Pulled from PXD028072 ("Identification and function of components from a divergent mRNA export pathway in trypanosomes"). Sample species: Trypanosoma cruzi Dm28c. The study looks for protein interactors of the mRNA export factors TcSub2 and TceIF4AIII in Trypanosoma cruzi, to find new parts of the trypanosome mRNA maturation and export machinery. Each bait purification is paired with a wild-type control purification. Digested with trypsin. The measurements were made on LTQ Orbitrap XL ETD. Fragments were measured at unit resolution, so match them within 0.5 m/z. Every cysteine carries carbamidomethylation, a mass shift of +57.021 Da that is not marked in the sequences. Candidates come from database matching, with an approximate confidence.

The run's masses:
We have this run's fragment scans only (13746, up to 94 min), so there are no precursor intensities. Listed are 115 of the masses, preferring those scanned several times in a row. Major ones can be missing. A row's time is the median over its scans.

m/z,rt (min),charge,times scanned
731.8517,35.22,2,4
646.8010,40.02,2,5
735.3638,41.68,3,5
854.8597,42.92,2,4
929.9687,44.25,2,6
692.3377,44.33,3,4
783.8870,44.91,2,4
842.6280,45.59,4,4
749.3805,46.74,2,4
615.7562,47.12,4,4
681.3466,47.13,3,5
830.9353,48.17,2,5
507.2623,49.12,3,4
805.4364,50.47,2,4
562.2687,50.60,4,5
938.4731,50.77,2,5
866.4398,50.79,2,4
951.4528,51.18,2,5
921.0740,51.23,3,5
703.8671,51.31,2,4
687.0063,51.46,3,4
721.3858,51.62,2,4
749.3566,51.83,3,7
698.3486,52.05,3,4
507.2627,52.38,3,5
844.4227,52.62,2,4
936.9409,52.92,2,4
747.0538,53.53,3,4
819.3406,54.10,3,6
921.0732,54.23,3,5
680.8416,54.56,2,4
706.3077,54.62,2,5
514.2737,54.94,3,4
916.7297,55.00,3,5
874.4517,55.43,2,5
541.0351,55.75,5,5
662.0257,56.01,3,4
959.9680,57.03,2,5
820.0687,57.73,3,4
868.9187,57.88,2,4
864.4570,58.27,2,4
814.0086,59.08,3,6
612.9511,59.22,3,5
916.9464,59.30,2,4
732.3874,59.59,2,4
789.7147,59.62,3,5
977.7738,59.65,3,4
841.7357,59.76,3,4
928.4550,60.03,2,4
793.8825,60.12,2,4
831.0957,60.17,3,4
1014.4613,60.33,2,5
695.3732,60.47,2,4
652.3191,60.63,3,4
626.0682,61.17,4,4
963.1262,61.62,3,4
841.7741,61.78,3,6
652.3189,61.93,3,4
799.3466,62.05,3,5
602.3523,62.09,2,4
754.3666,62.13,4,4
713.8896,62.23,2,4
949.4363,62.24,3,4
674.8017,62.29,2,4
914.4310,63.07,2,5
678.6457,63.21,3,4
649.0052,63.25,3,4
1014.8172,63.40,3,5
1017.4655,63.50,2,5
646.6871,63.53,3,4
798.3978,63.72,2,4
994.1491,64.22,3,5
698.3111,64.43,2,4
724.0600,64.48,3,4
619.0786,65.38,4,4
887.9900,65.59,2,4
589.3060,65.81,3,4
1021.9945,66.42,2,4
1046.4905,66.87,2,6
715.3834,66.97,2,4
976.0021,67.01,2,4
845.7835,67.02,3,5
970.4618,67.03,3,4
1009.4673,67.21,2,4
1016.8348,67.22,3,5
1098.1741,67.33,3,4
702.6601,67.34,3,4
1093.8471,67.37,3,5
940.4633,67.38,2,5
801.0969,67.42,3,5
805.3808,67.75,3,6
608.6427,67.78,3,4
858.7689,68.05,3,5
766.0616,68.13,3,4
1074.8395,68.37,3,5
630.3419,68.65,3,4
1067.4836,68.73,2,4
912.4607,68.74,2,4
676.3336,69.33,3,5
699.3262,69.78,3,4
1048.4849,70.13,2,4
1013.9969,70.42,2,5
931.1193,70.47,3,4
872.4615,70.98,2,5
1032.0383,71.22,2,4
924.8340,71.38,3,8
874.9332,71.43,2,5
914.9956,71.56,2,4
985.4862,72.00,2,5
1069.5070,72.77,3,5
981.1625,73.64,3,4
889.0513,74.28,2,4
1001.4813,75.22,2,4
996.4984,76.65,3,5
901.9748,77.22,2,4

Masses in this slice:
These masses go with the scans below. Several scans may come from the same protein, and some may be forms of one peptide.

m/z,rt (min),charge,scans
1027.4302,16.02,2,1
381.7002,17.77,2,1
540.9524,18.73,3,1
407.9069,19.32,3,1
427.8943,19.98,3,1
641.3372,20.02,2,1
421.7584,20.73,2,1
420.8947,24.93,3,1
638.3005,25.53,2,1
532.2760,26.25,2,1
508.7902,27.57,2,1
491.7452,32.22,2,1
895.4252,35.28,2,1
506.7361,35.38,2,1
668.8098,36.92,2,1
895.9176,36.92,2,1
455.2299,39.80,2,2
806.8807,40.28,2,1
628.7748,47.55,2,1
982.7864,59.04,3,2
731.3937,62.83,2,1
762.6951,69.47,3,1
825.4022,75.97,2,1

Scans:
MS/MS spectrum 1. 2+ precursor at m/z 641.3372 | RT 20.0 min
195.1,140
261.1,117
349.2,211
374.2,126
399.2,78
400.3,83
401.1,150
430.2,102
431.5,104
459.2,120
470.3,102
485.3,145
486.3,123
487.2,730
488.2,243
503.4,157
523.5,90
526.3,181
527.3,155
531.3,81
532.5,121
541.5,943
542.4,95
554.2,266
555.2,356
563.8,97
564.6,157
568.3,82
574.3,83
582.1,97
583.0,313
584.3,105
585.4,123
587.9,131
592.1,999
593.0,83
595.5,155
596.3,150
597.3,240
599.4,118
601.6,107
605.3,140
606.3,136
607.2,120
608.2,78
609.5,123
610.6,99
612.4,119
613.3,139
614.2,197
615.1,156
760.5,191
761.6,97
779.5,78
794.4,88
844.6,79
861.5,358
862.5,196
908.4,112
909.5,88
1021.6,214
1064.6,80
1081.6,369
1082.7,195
Fragment annotation: y2 = 261.1 | y3 = 374.2 | y7++ = 431.5 | y4-H2O = 485.3 | y4 = 503.4 | y9++ = 541.5 | y10-H2O++ = 583.0 | y10++ = 592.1 | y6 = 760.5 | y6 13C = 761.6 | b7 = 779.5 | y7-NH3 = 844.6 | y7 = 861.5 | y7 13C = 862.5 | b9 = 1021.6 | y9-NH3 = 1064.6 | y9 = 1081.6 | y9 13C = 1082.7
Putative peptide: VTGYTKEEINK
Probability correct: 0.99

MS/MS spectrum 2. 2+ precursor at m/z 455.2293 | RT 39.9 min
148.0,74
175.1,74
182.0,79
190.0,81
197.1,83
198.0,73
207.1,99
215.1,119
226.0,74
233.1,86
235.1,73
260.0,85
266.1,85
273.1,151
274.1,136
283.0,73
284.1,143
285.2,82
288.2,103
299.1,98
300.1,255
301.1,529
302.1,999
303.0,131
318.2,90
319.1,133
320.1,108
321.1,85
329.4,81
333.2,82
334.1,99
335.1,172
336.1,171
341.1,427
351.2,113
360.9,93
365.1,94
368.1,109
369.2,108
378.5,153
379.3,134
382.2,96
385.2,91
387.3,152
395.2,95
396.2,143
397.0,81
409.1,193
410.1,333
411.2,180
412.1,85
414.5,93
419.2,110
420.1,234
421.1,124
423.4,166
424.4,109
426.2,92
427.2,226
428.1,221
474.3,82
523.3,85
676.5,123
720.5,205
Fragment annotation: y1 = 175.1 | b1 = 190.0 | y2 = 288.2 | b2-H2O = 319.1 | y6++ = 360.9 | y3 = 387.3 | a3 = 396.2 | b4 = 523.3 | y6 = 720.5
Putative peptide: (ac)-M(ox)M(ox)SVVLR
Probability correct: 0.90

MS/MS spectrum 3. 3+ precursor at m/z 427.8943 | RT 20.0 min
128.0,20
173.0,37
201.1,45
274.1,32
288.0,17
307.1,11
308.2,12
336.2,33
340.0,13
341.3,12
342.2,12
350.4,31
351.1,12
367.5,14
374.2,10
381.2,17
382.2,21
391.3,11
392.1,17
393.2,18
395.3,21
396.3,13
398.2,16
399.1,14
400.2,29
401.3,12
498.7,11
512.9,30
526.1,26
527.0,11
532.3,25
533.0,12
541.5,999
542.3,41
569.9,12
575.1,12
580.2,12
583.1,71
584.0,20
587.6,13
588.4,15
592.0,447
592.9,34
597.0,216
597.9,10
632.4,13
Fragment annotation: a2 = 173.0 | b2 = 201.1 | y8++ = 512.9 | y9-H2O++ = 532.3 | y9++ = 541.5 | y10++ = 592.0
Putative peptide: VTGYTKEEINK
Probability correct: 0.98

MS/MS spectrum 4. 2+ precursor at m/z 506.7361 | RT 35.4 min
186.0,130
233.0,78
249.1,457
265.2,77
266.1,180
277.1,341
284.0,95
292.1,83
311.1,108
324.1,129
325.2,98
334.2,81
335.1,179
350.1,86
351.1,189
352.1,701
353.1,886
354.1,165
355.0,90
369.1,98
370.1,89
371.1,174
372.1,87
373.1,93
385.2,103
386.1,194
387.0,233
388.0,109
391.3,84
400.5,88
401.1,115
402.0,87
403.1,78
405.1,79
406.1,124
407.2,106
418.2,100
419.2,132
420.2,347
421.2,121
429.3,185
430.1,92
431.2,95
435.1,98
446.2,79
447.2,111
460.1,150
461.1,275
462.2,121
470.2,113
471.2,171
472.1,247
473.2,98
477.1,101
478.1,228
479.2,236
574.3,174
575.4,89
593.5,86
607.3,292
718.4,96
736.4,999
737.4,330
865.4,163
Fragment annotation: a2 = 249.1 | b2 = 277.1 | b3 = 406.1 | y3 = 407.2 | y5 = 607.3 | y6-H2O = 718.4 | y6 = 736.4 | y7 = 865.4
Putative peptide: FEESLMEK
Probability correct: 0.98

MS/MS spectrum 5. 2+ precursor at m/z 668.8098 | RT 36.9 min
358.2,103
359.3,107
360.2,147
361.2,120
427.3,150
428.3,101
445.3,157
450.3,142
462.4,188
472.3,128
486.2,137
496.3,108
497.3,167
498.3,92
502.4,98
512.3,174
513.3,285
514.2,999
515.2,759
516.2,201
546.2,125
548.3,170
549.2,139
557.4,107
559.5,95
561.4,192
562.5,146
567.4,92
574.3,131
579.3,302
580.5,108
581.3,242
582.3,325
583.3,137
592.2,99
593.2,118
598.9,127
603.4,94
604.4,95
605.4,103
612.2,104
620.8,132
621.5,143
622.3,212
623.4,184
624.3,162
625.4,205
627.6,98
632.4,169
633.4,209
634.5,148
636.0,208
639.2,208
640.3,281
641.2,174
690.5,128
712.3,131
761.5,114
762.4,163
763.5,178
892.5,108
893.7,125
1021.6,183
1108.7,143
Fragment annotation: b4-H2O = 427.3 | b4 = 445.3 | y3 = 450.3 | b5 = 574.3 | y4 = 579.3 | y4 13C = 580.5 | y6 = 763.5 | y7 = 892.5 | y8 = 1021.6 | y9 = 1108.7
Putative peptide: NNSEEIAEQFR
Probability correct: 0.99

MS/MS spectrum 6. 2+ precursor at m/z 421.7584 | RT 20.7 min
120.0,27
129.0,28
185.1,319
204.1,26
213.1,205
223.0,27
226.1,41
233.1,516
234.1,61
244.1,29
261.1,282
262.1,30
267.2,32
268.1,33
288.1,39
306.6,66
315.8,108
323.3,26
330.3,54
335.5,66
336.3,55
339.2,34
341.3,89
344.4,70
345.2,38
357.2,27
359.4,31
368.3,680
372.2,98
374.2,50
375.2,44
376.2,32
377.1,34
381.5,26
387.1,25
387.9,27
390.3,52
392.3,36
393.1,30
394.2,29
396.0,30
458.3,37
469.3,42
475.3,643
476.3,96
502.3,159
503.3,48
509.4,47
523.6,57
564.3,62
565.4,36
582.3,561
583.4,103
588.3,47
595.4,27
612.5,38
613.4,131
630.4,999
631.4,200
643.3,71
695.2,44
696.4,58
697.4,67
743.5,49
Fragment annotation: a2 = 185.1 | b2 = 213.1 | y2-NH3 = 244.1 | y2 = 261.1 | y5++ = 315.8 | b3-H2O = 323.3 | b3 = 341.3 | y6++ = 372.2 | y3 = 374.2 | b4 = 469.3 | y4 = 502.3 | y4 13C = 503.3 | b5-H2O = 564.3 | b5 = 582.3 | b5 13C = 583.4 | y5-NH3 = 613.4 | y5 = 630.4 | y5 13C = 631.4 | b6 = 696.4 | y6 = 743.5
Putative peptide: VIQQLNK
Probability correct: 0.99

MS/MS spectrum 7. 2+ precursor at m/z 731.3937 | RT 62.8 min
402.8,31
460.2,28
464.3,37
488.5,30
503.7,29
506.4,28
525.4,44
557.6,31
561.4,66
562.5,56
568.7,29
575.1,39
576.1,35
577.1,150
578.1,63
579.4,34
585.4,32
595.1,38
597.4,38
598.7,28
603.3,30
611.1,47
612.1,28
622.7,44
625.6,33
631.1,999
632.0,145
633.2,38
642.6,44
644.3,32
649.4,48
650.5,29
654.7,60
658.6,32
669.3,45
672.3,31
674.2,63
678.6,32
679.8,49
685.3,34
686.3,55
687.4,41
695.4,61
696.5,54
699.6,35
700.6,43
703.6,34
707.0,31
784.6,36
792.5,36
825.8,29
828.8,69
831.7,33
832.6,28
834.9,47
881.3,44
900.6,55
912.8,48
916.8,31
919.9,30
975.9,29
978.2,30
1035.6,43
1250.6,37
Fragment annotation: none made
Putative peptide: none found

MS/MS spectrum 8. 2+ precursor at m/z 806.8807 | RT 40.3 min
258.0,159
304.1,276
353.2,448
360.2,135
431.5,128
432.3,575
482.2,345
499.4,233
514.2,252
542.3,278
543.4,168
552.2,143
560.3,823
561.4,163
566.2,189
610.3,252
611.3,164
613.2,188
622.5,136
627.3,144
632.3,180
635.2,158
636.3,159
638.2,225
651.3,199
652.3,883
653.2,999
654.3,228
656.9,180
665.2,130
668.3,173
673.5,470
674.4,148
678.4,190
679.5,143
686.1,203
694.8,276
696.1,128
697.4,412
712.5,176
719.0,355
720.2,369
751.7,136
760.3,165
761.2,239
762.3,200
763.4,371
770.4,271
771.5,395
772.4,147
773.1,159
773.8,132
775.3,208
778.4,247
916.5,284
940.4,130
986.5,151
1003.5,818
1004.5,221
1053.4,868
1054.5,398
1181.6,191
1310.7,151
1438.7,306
Fragment annotation: y2 = 304.1 | b3 = 353.2 | y3 = 432.3 | b4 = 482.2 | y4-H2O = 542.3 | y4 = 560.3 | y4 13C = 561.4 | y9++ = 566.2 | b5 = 610.3 | y5 = 673.5 | y5 13C = 674.4 | b6 = 697.4 | y12++ = 751.7 | y6-NH3 = 770.4 | y7 = 916.5 | b8 = 940.4 | y8-NH3 = 986.5 | y8 = 1003.5 | y8 13C = 1004.5 | b9 = 1053.4 | b9 13C = 1054.5 | b10 = 1181.6 | b12 = 1438.7
Putative peptide: (pyro)-QLQEQSENLQQER
Probability correct: 0.99

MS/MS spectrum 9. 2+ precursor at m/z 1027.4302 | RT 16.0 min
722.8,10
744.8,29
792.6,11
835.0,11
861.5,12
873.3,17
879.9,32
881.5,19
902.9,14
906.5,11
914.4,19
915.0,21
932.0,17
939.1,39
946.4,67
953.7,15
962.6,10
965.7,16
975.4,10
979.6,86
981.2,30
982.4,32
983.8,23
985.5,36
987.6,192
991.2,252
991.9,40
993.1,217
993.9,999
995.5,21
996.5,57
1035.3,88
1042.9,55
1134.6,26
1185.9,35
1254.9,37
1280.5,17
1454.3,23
Fragment annotation: y8 = 946.4 | y18++ = 991.9 | b10 = 993.1 | b14 = 1454.3
Putative peptide: AVCSDSDGSNDDCAVQVVR
Probability correct: 0.90

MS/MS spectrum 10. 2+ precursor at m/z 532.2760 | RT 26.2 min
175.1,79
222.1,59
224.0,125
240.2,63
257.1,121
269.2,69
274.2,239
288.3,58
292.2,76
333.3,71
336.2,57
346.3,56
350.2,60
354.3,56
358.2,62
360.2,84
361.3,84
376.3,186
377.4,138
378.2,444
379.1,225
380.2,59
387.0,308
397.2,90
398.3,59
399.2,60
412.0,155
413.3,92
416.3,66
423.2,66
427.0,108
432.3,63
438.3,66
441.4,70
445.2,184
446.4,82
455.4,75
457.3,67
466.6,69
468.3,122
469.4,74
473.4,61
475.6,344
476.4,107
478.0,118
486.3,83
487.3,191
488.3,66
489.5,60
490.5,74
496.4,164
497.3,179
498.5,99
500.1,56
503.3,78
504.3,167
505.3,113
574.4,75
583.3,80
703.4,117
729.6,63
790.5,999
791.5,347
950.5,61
Fragment annotation: b2-NH3 = 257.1 | b2 = 274.2 | a3 = 333.3 | y4-H2O = 358.2 | y4 = 376.3 | y8-H2O++ = 387.0 | y5-H2O = 457.3 | y9++ = 475.6 | y6 = 574.4 | y7 = 703.4 | y8 = 790.5 | y8 13C = 791.5 | y9 = 950.5
Putative peptide: LCSEVVAASK
Probability correct: 0.99

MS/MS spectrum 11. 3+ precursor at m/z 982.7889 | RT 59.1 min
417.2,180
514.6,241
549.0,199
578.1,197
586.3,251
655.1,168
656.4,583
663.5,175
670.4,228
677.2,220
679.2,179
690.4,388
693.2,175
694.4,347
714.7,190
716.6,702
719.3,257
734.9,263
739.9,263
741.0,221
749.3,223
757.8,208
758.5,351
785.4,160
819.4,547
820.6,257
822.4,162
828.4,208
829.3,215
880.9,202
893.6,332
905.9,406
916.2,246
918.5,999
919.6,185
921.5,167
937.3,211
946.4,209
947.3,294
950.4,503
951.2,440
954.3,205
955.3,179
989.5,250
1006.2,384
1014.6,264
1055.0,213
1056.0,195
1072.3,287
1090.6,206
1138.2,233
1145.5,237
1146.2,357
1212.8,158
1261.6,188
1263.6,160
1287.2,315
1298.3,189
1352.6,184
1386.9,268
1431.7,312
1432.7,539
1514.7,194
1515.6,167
Fragment annotation: none made
Putative peptide: not identified

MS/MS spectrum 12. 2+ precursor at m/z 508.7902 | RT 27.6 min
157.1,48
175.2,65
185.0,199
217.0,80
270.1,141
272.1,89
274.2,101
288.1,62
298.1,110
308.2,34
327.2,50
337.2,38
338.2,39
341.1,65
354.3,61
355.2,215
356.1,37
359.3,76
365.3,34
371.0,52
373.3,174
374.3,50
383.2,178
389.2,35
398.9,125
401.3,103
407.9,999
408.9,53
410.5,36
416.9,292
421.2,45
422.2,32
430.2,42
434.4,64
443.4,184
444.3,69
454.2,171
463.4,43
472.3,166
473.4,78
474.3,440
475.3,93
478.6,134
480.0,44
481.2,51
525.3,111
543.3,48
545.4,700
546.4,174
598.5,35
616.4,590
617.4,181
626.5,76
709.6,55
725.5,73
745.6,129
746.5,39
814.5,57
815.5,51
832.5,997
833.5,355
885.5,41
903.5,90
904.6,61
Fragment annotation: y1 = 175.2 | b2 = 185.0 | b3 = 272.1 | y2 = 274.2 | y3-H2O = 355.2 | y3-H2O 13C = 356.1 | y3 or a4 = 373.3 | b4-H2O = 383.2 | b4 = 401.3 | y8-H2O++ = 407.9 | y8++ = 416.9 | y9-H2O++ = 443.4 | b5-H2O = 454.2 | b5 = 472.3 | y4 = 474.3 | y4 13C = 475.3 | b6-H2O = 525.3 | b6 = 543.3 | y5 = 545.4 | y5 13C = 546.4 | y6-H2O = 598.5 | y6 = 616.4 | y6 13C = 617.4 | y7 = 745.6 | y7 13C = 746.5 | y8 = 832.5 | y8 13C = 833.5 | y9-H2O = 885.5 | y9 = 903.5 | y9 13C = 904.6
Putative peptide: IASEAATVVR
Probability correct: 0.99

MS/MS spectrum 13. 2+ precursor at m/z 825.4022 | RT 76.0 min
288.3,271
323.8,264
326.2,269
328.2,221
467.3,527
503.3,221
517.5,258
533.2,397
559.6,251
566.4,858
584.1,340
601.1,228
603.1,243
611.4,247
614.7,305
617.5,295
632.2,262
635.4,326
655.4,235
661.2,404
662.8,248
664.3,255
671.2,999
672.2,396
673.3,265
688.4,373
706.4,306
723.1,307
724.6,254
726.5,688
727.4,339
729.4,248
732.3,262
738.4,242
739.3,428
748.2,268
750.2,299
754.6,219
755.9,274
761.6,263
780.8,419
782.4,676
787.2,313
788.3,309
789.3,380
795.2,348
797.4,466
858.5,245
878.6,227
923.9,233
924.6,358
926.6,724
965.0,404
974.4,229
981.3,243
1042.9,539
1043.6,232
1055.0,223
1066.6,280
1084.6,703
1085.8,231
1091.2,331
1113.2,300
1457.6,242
Fragment annotation: y2 = 288.3 | a3 = 326.2 | b4 = 467.3 | y4 or b5 = 566.4 | b6-H2O = 635.4 | y5 = 726.5 | y5 13C = 727.4 | y13++ = 754.6 | b9 = 924.6 | y7 = 926.6 | b10-H2O or y9-H2O = 1066.6 | y9 = 1084.6 | y9 13C = 1085.8
Putative peptide: (fo)-NNPLVSALSCYDLR
Probability correct: 0.90

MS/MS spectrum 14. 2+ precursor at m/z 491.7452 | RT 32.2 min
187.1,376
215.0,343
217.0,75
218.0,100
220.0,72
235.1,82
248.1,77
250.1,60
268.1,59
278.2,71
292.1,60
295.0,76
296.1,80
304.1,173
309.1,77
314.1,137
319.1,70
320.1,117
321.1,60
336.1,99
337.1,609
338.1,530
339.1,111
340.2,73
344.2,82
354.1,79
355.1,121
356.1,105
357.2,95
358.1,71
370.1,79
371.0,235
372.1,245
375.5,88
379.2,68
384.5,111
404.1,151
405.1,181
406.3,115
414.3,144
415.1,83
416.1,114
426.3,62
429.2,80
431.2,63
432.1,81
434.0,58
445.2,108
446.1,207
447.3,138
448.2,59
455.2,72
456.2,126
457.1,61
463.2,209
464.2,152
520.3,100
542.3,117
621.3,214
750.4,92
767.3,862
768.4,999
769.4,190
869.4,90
Fragment annotation: a2 = 187.1 | b2 = 215.0 | y2 = 304.1 | b3-H2O = 344.2 | b4-H2O = 445.2 | b4 = 463.2 | y4 = 520.3 | y5 = 621.3 | y6 = 768.4 | y6 13C = 769.4 | y7 = 869.4
Putative peptide: ITFTTDER
Probability correct: 0.99

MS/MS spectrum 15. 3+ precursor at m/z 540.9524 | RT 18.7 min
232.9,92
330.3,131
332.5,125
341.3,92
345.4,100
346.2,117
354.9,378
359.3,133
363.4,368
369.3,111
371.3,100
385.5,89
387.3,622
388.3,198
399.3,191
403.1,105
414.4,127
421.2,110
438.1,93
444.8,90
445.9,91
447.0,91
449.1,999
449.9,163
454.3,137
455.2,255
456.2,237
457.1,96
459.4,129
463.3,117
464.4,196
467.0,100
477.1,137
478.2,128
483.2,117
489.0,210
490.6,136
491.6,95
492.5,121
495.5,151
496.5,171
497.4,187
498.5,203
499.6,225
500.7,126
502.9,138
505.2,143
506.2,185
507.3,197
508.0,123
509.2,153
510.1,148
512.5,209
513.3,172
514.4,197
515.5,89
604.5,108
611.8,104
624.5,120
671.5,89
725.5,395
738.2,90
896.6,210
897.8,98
Fragment annotation: b6++ = 363.4 | a3 = 371.3 | b3 = 399.3 | y4 = 414.4 | y8++ = 449.1 | b4 = 496.5 | y9++ = 499.6 | b10++ = 604.5 | b5 = 624.5 | y6 = 671.5 | b6 = 725.5 | b13++ = 738.2 | y8 = 896.6 | y8 13C = 897.8
Putative peptide: NRQPQTPQEQPVAK
Probability correct: 0.98

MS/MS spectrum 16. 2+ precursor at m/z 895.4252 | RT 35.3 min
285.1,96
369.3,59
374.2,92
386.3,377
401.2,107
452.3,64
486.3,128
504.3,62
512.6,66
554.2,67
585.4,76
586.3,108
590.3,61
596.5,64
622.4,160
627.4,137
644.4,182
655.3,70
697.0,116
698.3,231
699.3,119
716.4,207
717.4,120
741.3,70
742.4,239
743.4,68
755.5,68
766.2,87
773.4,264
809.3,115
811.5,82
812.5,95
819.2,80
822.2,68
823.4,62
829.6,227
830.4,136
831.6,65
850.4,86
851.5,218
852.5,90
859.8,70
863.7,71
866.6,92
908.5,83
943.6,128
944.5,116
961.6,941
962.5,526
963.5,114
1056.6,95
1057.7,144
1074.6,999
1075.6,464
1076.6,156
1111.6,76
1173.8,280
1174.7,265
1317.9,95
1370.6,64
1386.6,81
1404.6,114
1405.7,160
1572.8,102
Fragment annotation: y4-NH3 = 369.3 | y4 = 386.3 | y7-NH3 = 627.4 | y7 = 644.4 | b7-H2O = 698.3 | b7-H2O 13C = 699.3 | b7 = 716.4 | b7 13C = 717.4 | y8-H2O = 755.5 | y8 = 773.4 | b8-H2O = 811.5 | b8-NH3 = 812.5 | b8 = 829.6 | b8 13C = 830.4 | y10-H2O = 943.6 | y10 = 961.6 | y10 13C = 962.5 | y11-H2O = 1056.6 | y11-NH3 = 1057.7 | y11 = 1074.6 | y11 13C = 1075.6 | y12 = 1173.8 | b14 = 1404.6 | b16 = 1572.8
Putative peptide: ISDDGEVLSTENGSPAAK
Probability correct: 0.90

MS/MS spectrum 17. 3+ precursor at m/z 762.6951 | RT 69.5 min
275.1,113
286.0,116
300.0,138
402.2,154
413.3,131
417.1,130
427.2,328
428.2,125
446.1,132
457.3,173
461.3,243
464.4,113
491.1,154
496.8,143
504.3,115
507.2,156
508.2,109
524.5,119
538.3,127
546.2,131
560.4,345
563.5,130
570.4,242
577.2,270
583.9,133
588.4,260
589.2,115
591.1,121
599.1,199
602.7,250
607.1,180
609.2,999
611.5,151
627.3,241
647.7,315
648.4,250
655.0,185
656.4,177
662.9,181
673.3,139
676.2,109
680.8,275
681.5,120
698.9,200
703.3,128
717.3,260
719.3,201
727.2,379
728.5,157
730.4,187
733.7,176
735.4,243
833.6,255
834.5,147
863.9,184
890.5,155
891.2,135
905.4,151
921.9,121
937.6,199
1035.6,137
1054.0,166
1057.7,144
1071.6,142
Fragment annotation: y5 or b7 = 560.4 | b12++ = 563.5 | b13++ = 599.1 | y6 = 647.7 | b15++ or y12++ = 662.9 | b16++ = 727.2 | y7 = 833.6 | y7 13C = 834.5 | y21++ = 1057.7
Putative peptide: DGAGSATLSMAYAGAEWSNSVLK
Probability correct: 0.90

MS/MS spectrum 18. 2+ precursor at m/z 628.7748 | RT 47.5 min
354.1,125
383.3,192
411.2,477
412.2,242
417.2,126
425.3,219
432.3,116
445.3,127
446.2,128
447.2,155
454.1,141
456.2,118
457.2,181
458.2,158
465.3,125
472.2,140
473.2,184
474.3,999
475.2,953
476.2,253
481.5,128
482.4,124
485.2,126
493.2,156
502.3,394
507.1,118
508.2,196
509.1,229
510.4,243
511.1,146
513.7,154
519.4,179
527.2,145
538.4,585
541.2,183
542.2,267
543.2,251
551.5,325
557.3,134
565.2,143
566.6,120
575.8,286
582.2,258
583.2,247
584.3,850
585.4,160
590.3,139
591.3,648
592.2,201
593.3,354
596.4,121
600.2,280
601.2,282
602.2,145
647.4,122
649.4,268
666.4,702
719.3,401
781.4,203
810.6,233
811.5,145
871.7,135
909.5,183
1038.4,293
Fragment annotation: b3 = 425.3 | y4 = 476.2 | a4 = 510.4 | b4 = 538.4 | y5 = 591.3 | y5 13C = 592.2 | b5-NH3 = 649.4 | b5 = 666.4 | y6 = 719.3 | b6 = 781.4 | b7 = 909.5 | b8 = 1038.4
Putative peptide: YFNIQDQEEA
Probability correct: 0.99

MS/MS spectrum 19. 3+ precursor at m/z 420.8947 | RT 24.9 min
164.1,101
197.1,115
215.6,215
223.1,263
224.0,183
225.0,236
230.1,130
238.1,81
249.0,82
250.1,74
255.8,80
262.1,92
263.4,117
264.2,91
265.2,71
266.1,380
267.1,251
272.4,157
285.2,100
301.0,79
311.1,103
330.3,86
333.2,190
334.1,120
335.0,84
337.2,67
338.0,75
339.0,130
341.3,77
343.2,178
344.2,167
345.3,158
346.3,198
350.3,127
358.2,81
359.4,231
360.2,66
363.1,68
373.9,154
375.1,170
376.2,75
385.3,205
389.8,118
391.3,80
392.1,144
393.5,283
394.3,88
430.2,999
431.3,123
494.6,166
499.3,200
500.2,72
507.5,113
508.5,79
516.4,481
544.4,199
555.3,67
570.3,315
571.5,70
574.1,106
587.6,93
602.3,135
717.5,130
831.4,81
Fragment annotation: b3++ = 164.1 | y4++ = 215.6 | b2 = 230.1 | y3 = 333.2 | y6-H2O++ = 337.2 | y6++ = 346.3 | b7-H2O++ = 350.3 | b7++ = 359.4 | y4 = 430.2 | y4 13C = 431.3 | b5 = 499.3 | b5 13C = 500.2 | y10++ = 516.4 | b6 = 570.3 | b6 13C = 571.5 | b8 = 831.4
Putative peptide: TKPTAAFNPTGR
Probability correct: 0.99

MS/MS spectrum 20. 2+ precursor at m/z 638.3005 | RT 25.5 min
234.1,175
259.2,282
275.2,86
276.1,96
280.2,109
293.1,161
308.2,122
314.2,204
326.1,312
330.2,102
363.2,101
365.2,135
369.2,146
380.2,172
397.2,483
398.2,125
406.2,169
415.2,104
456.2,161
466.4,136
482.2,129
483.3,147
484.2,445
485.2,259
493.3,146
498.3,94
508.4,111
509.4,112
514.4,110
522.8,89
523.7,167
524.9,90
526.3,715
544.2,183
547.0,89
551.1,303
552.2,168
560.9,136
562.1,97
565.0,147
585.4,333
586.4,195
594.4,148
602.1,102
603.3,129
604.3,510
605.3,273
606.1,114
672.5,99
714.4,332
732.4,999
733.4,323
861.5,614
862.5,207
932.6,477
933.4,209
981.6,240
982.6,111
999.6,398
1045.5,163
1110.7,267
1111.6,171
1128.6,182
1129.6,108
Fragment annotation: y2-H2O = 259.2 | b4-H2O = 397.2 | b4-H2O 13C = 398.2 | y3 = 406.2 | b4 = 415.2 | b5-H2O = 526.3 | b10++ or y10-H2O++ = 565.0 | y5 = 604.3 | b6 = 672.5 | y6 = 732.4 | y6 13C = 733.4 | y7 = 861.5 | y7 13C = 862.5 | y8 = 932.6 | y8 13C = 933.4 | b9-H2O = 981.6 | b9-H2O 13C = 982.6 | b9 = 999.6 | y9 = 1045.5 | b10-H2O = 1110.7 | b10 = 1128.6
Putative peptide: ETLAEKPTEEE
Probability correct: 0.99

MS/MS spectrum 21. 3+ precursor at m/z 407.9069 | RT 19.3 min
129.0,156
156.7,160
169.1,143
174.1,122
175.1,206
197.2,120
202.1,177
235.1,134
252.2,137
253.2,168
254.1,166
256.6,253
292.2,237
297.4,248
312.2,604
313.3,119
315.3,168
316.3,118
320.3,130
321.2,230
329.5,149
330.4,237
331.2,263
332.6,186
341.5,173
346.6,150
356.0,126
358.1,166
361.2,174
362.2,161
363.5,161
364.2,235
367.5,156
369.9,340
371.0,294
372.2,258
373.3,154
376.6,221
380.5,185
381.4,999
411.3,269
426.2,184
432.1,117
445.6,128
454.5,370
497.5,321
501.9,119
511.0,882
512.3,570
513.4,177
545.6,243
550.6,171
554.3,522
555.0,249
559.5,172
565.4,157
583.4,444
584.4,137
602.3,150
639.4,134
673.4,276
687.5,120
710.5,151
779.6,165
Fragment annotation: a2 = 174.1 | y1 = 175.1 | b2 = 202.1 | y5++ = 292.2 | y2 = 312.2 | b3 = 315.3 | b6++ = 320.3 | b7++ = 356.0 | y10+++ = 369.9 | y7-H2O++ = 381.4 | y3 = 411.3 | y8++ = 454.5 | y9++ = 511.0 | y4 = 512.3 | y4 13C = 513.4 | y10++ = 554.3 | y5 = 583.4 | y5 13C = 584.4 | b6 = 639.4 | b7 = 710.5 | y7 = 779.6
Putative peptide: NSLKPVATVHR
Probability correct: 0.99

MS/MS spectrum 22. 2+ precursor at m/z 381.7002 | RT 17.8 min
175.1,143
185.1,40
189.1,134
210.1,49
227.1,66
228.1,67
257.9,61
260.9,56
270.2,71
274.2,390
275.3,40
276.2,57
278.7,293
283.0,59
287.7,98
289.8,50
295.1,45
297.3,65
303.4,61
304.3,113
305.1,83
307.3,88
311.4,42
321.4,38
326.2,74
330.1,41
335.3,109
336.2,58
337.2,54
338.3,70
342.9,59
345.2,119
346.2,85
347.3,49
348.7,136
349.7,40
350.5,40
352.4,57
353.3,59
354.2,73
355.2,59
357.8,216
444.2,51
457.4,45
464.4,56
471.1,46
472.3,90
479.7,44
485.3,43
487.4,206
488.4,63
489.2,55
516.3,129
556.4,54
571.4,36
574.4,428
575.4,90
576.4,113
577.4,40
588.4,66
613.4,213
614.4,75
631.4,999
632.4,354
Fragment annotation: y1 = 175.1 | b2 = 189.1 | y2 = 274.2 | b3 = 276.2 | y5++ = 287.7 | b5-NH3 = 472.3 | y4 = 487.4 | y4 13C = 488.4 | y5-H2O = 556.4 | y5 = 574.4 | y5 13C = 575.4 | b6 = 588.4 | y6-H2O = 613.4 | y6 = 631.4 | y6 13C = 632.4
Putative peptide: MGSNVVR
Probability correct: 0.98

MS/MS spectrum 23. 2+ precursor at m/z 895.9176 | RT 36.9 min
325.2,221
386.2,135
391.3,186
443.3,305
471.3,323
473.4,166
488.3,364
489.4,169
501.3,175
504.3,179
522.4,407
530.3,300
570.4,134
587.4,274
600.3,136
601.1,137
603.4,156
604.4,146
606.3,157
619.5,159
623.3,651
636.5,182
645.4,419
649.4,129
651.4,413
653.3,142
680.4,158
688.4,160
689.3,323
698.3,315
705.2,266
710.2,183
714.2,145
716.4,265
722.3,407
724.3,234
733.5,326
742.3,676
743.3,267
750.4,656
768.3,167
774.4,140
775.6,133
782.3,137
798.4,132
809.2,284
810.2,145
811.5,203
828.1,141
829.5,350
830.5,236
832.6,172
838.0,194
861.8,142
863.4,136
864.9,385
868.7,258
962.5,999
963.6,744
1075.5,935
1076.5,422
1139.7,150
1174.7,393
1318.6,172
Against scan 16, the neutral mass is about 0.98 Da heavier. Shared peaks include scan 16's b7, b8 and y4.
Fragment annotation: y4 = 386.2 | y5 = 473.4 | b5 = 488.3 | y6 = 530.3 | y7 = 645.4 | a7 = 688.4 | b7-H2O = 698.3 | b7 = 716.4 | y8 = 774.4 | b8-H2O = 811.5 | b8 = 829.5 | b8 13C = 830.5 | y10 = 962.5 | y10 13C = 963.6 | y11 = 1075.5 | y11 13C = 1076.5 | y12 = 1174.7 | b13 = 1318.6
Putative peptide: ISDDGEVLSTEN(deam)GSPAAK
Probability correct: 0.98

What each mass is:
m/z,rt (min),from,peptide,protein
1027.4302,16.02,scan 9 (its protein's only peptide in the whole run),AVCSDSDGSNDDCAVQVVR,Uncharacterized protein (V5AT37) (rests on one peptide)
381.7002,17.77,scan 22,MGSNVVR,Plasma membrane ATPase (A0A2V2UT56)
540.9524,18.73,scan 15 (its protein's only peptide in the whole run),NRQPQTPQEQPVAK,La RNA binding protein (V5DH11) (rests on one peptide)
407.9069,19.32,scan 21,NSLKPVATVHR,Plasma membrane ATPase (A0A2V2UT56)
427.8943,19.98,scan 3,VTGYTKEEINK,Malate dehydrogenase (V5BHN5)
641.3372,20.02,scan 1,VTGYTKEEINK,Malate dehydrogenase (V5BHN5)
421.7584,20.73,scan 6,VIQQLNK,RRM domain-containing protein (V5BL51)
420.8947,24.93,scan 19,TKPTAAFNPTGR,RRM domain-containing protein (V5BL51)
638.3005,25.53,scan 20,ETLAEKPTEEE,RRM domain-containing protein (V5BL51)
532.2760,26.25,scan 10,LCSEVVAASK,Nucleolar protein (V5BK67)
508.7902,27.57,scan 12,IASEAATVVR,Histone H2B (A0A2V2UH81)
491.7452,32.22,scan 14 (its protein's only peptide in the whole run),ITFTTDER,Short chain 3-hydroxyacyl-CoA dehydrogenase (V5BPS0) (rests on one peptide)
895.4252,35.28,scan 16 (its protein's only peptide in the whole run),ISDDGEVLSTENGSPAAK,C3H1-type domain-containing protein (V5DT45) (rests on one peptide)
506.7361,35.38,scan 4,FEESLMEK,Malate dehydrogenase (V5BHN5)
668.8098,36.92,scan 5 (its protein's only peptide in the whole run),NNSEEIAEQFR,Carbamoyl phosphate synthase arginine-specific large chain (A0A2V2WDI8) (rests on one peptide)
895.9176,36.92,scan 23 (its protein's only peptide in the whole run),ISDDGEVLSTEN(deam)GSPAAK,C3H1-type domain-containing protein (V5DT45) (rests on one peptide)
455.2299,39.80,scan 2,(ac)-M(ox)M(ox)SVVLR,RRM domain-containing protein (V5BL51)
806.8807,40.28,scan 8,(pyro)-QLQEQSENLQQER,Uncharacterized protein (V5C1A8)
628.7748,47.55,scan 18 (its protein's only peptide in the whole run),YFNIQDQEEA,Large ribosomal subunit protein eL22 (A0A2V2X7V0) (rests on one peptide)
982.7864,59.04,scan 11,no label,-
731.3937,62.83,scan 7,no label,-
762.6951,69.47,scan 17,DGAGSATLSMAYAGAEWSNSVLK,Malate dehydrogenase (V5BHN5)
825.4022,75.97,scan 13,(fo)-NNPLVSALSCYDLR,Malate dehydrogenase (V5BHN5)

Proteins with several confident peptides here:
- Scans 1, 3, 4, 13 and 17: 4 peptides of Malate dehydrogenase (TCDM_04026, V5BHN5). These scans cover residues 31-44, 62-72, 224-246 and 293-300 of its 318 residues.
- Scans 2, 6, 19 and 20: 4 peptides of RRM domain-containing protein (TCDM_04393, V5BL51). These scans cover residues 1-7, 145-151, 371-382 and 480-490 of its 490 residues.
- Scans 21 and 22: 2 peptides of Plasma membrane ATPase (C4B63_97g36, A0A2V2UT56). These scans cover residues 144-154 and 215-221 of its 925 residues.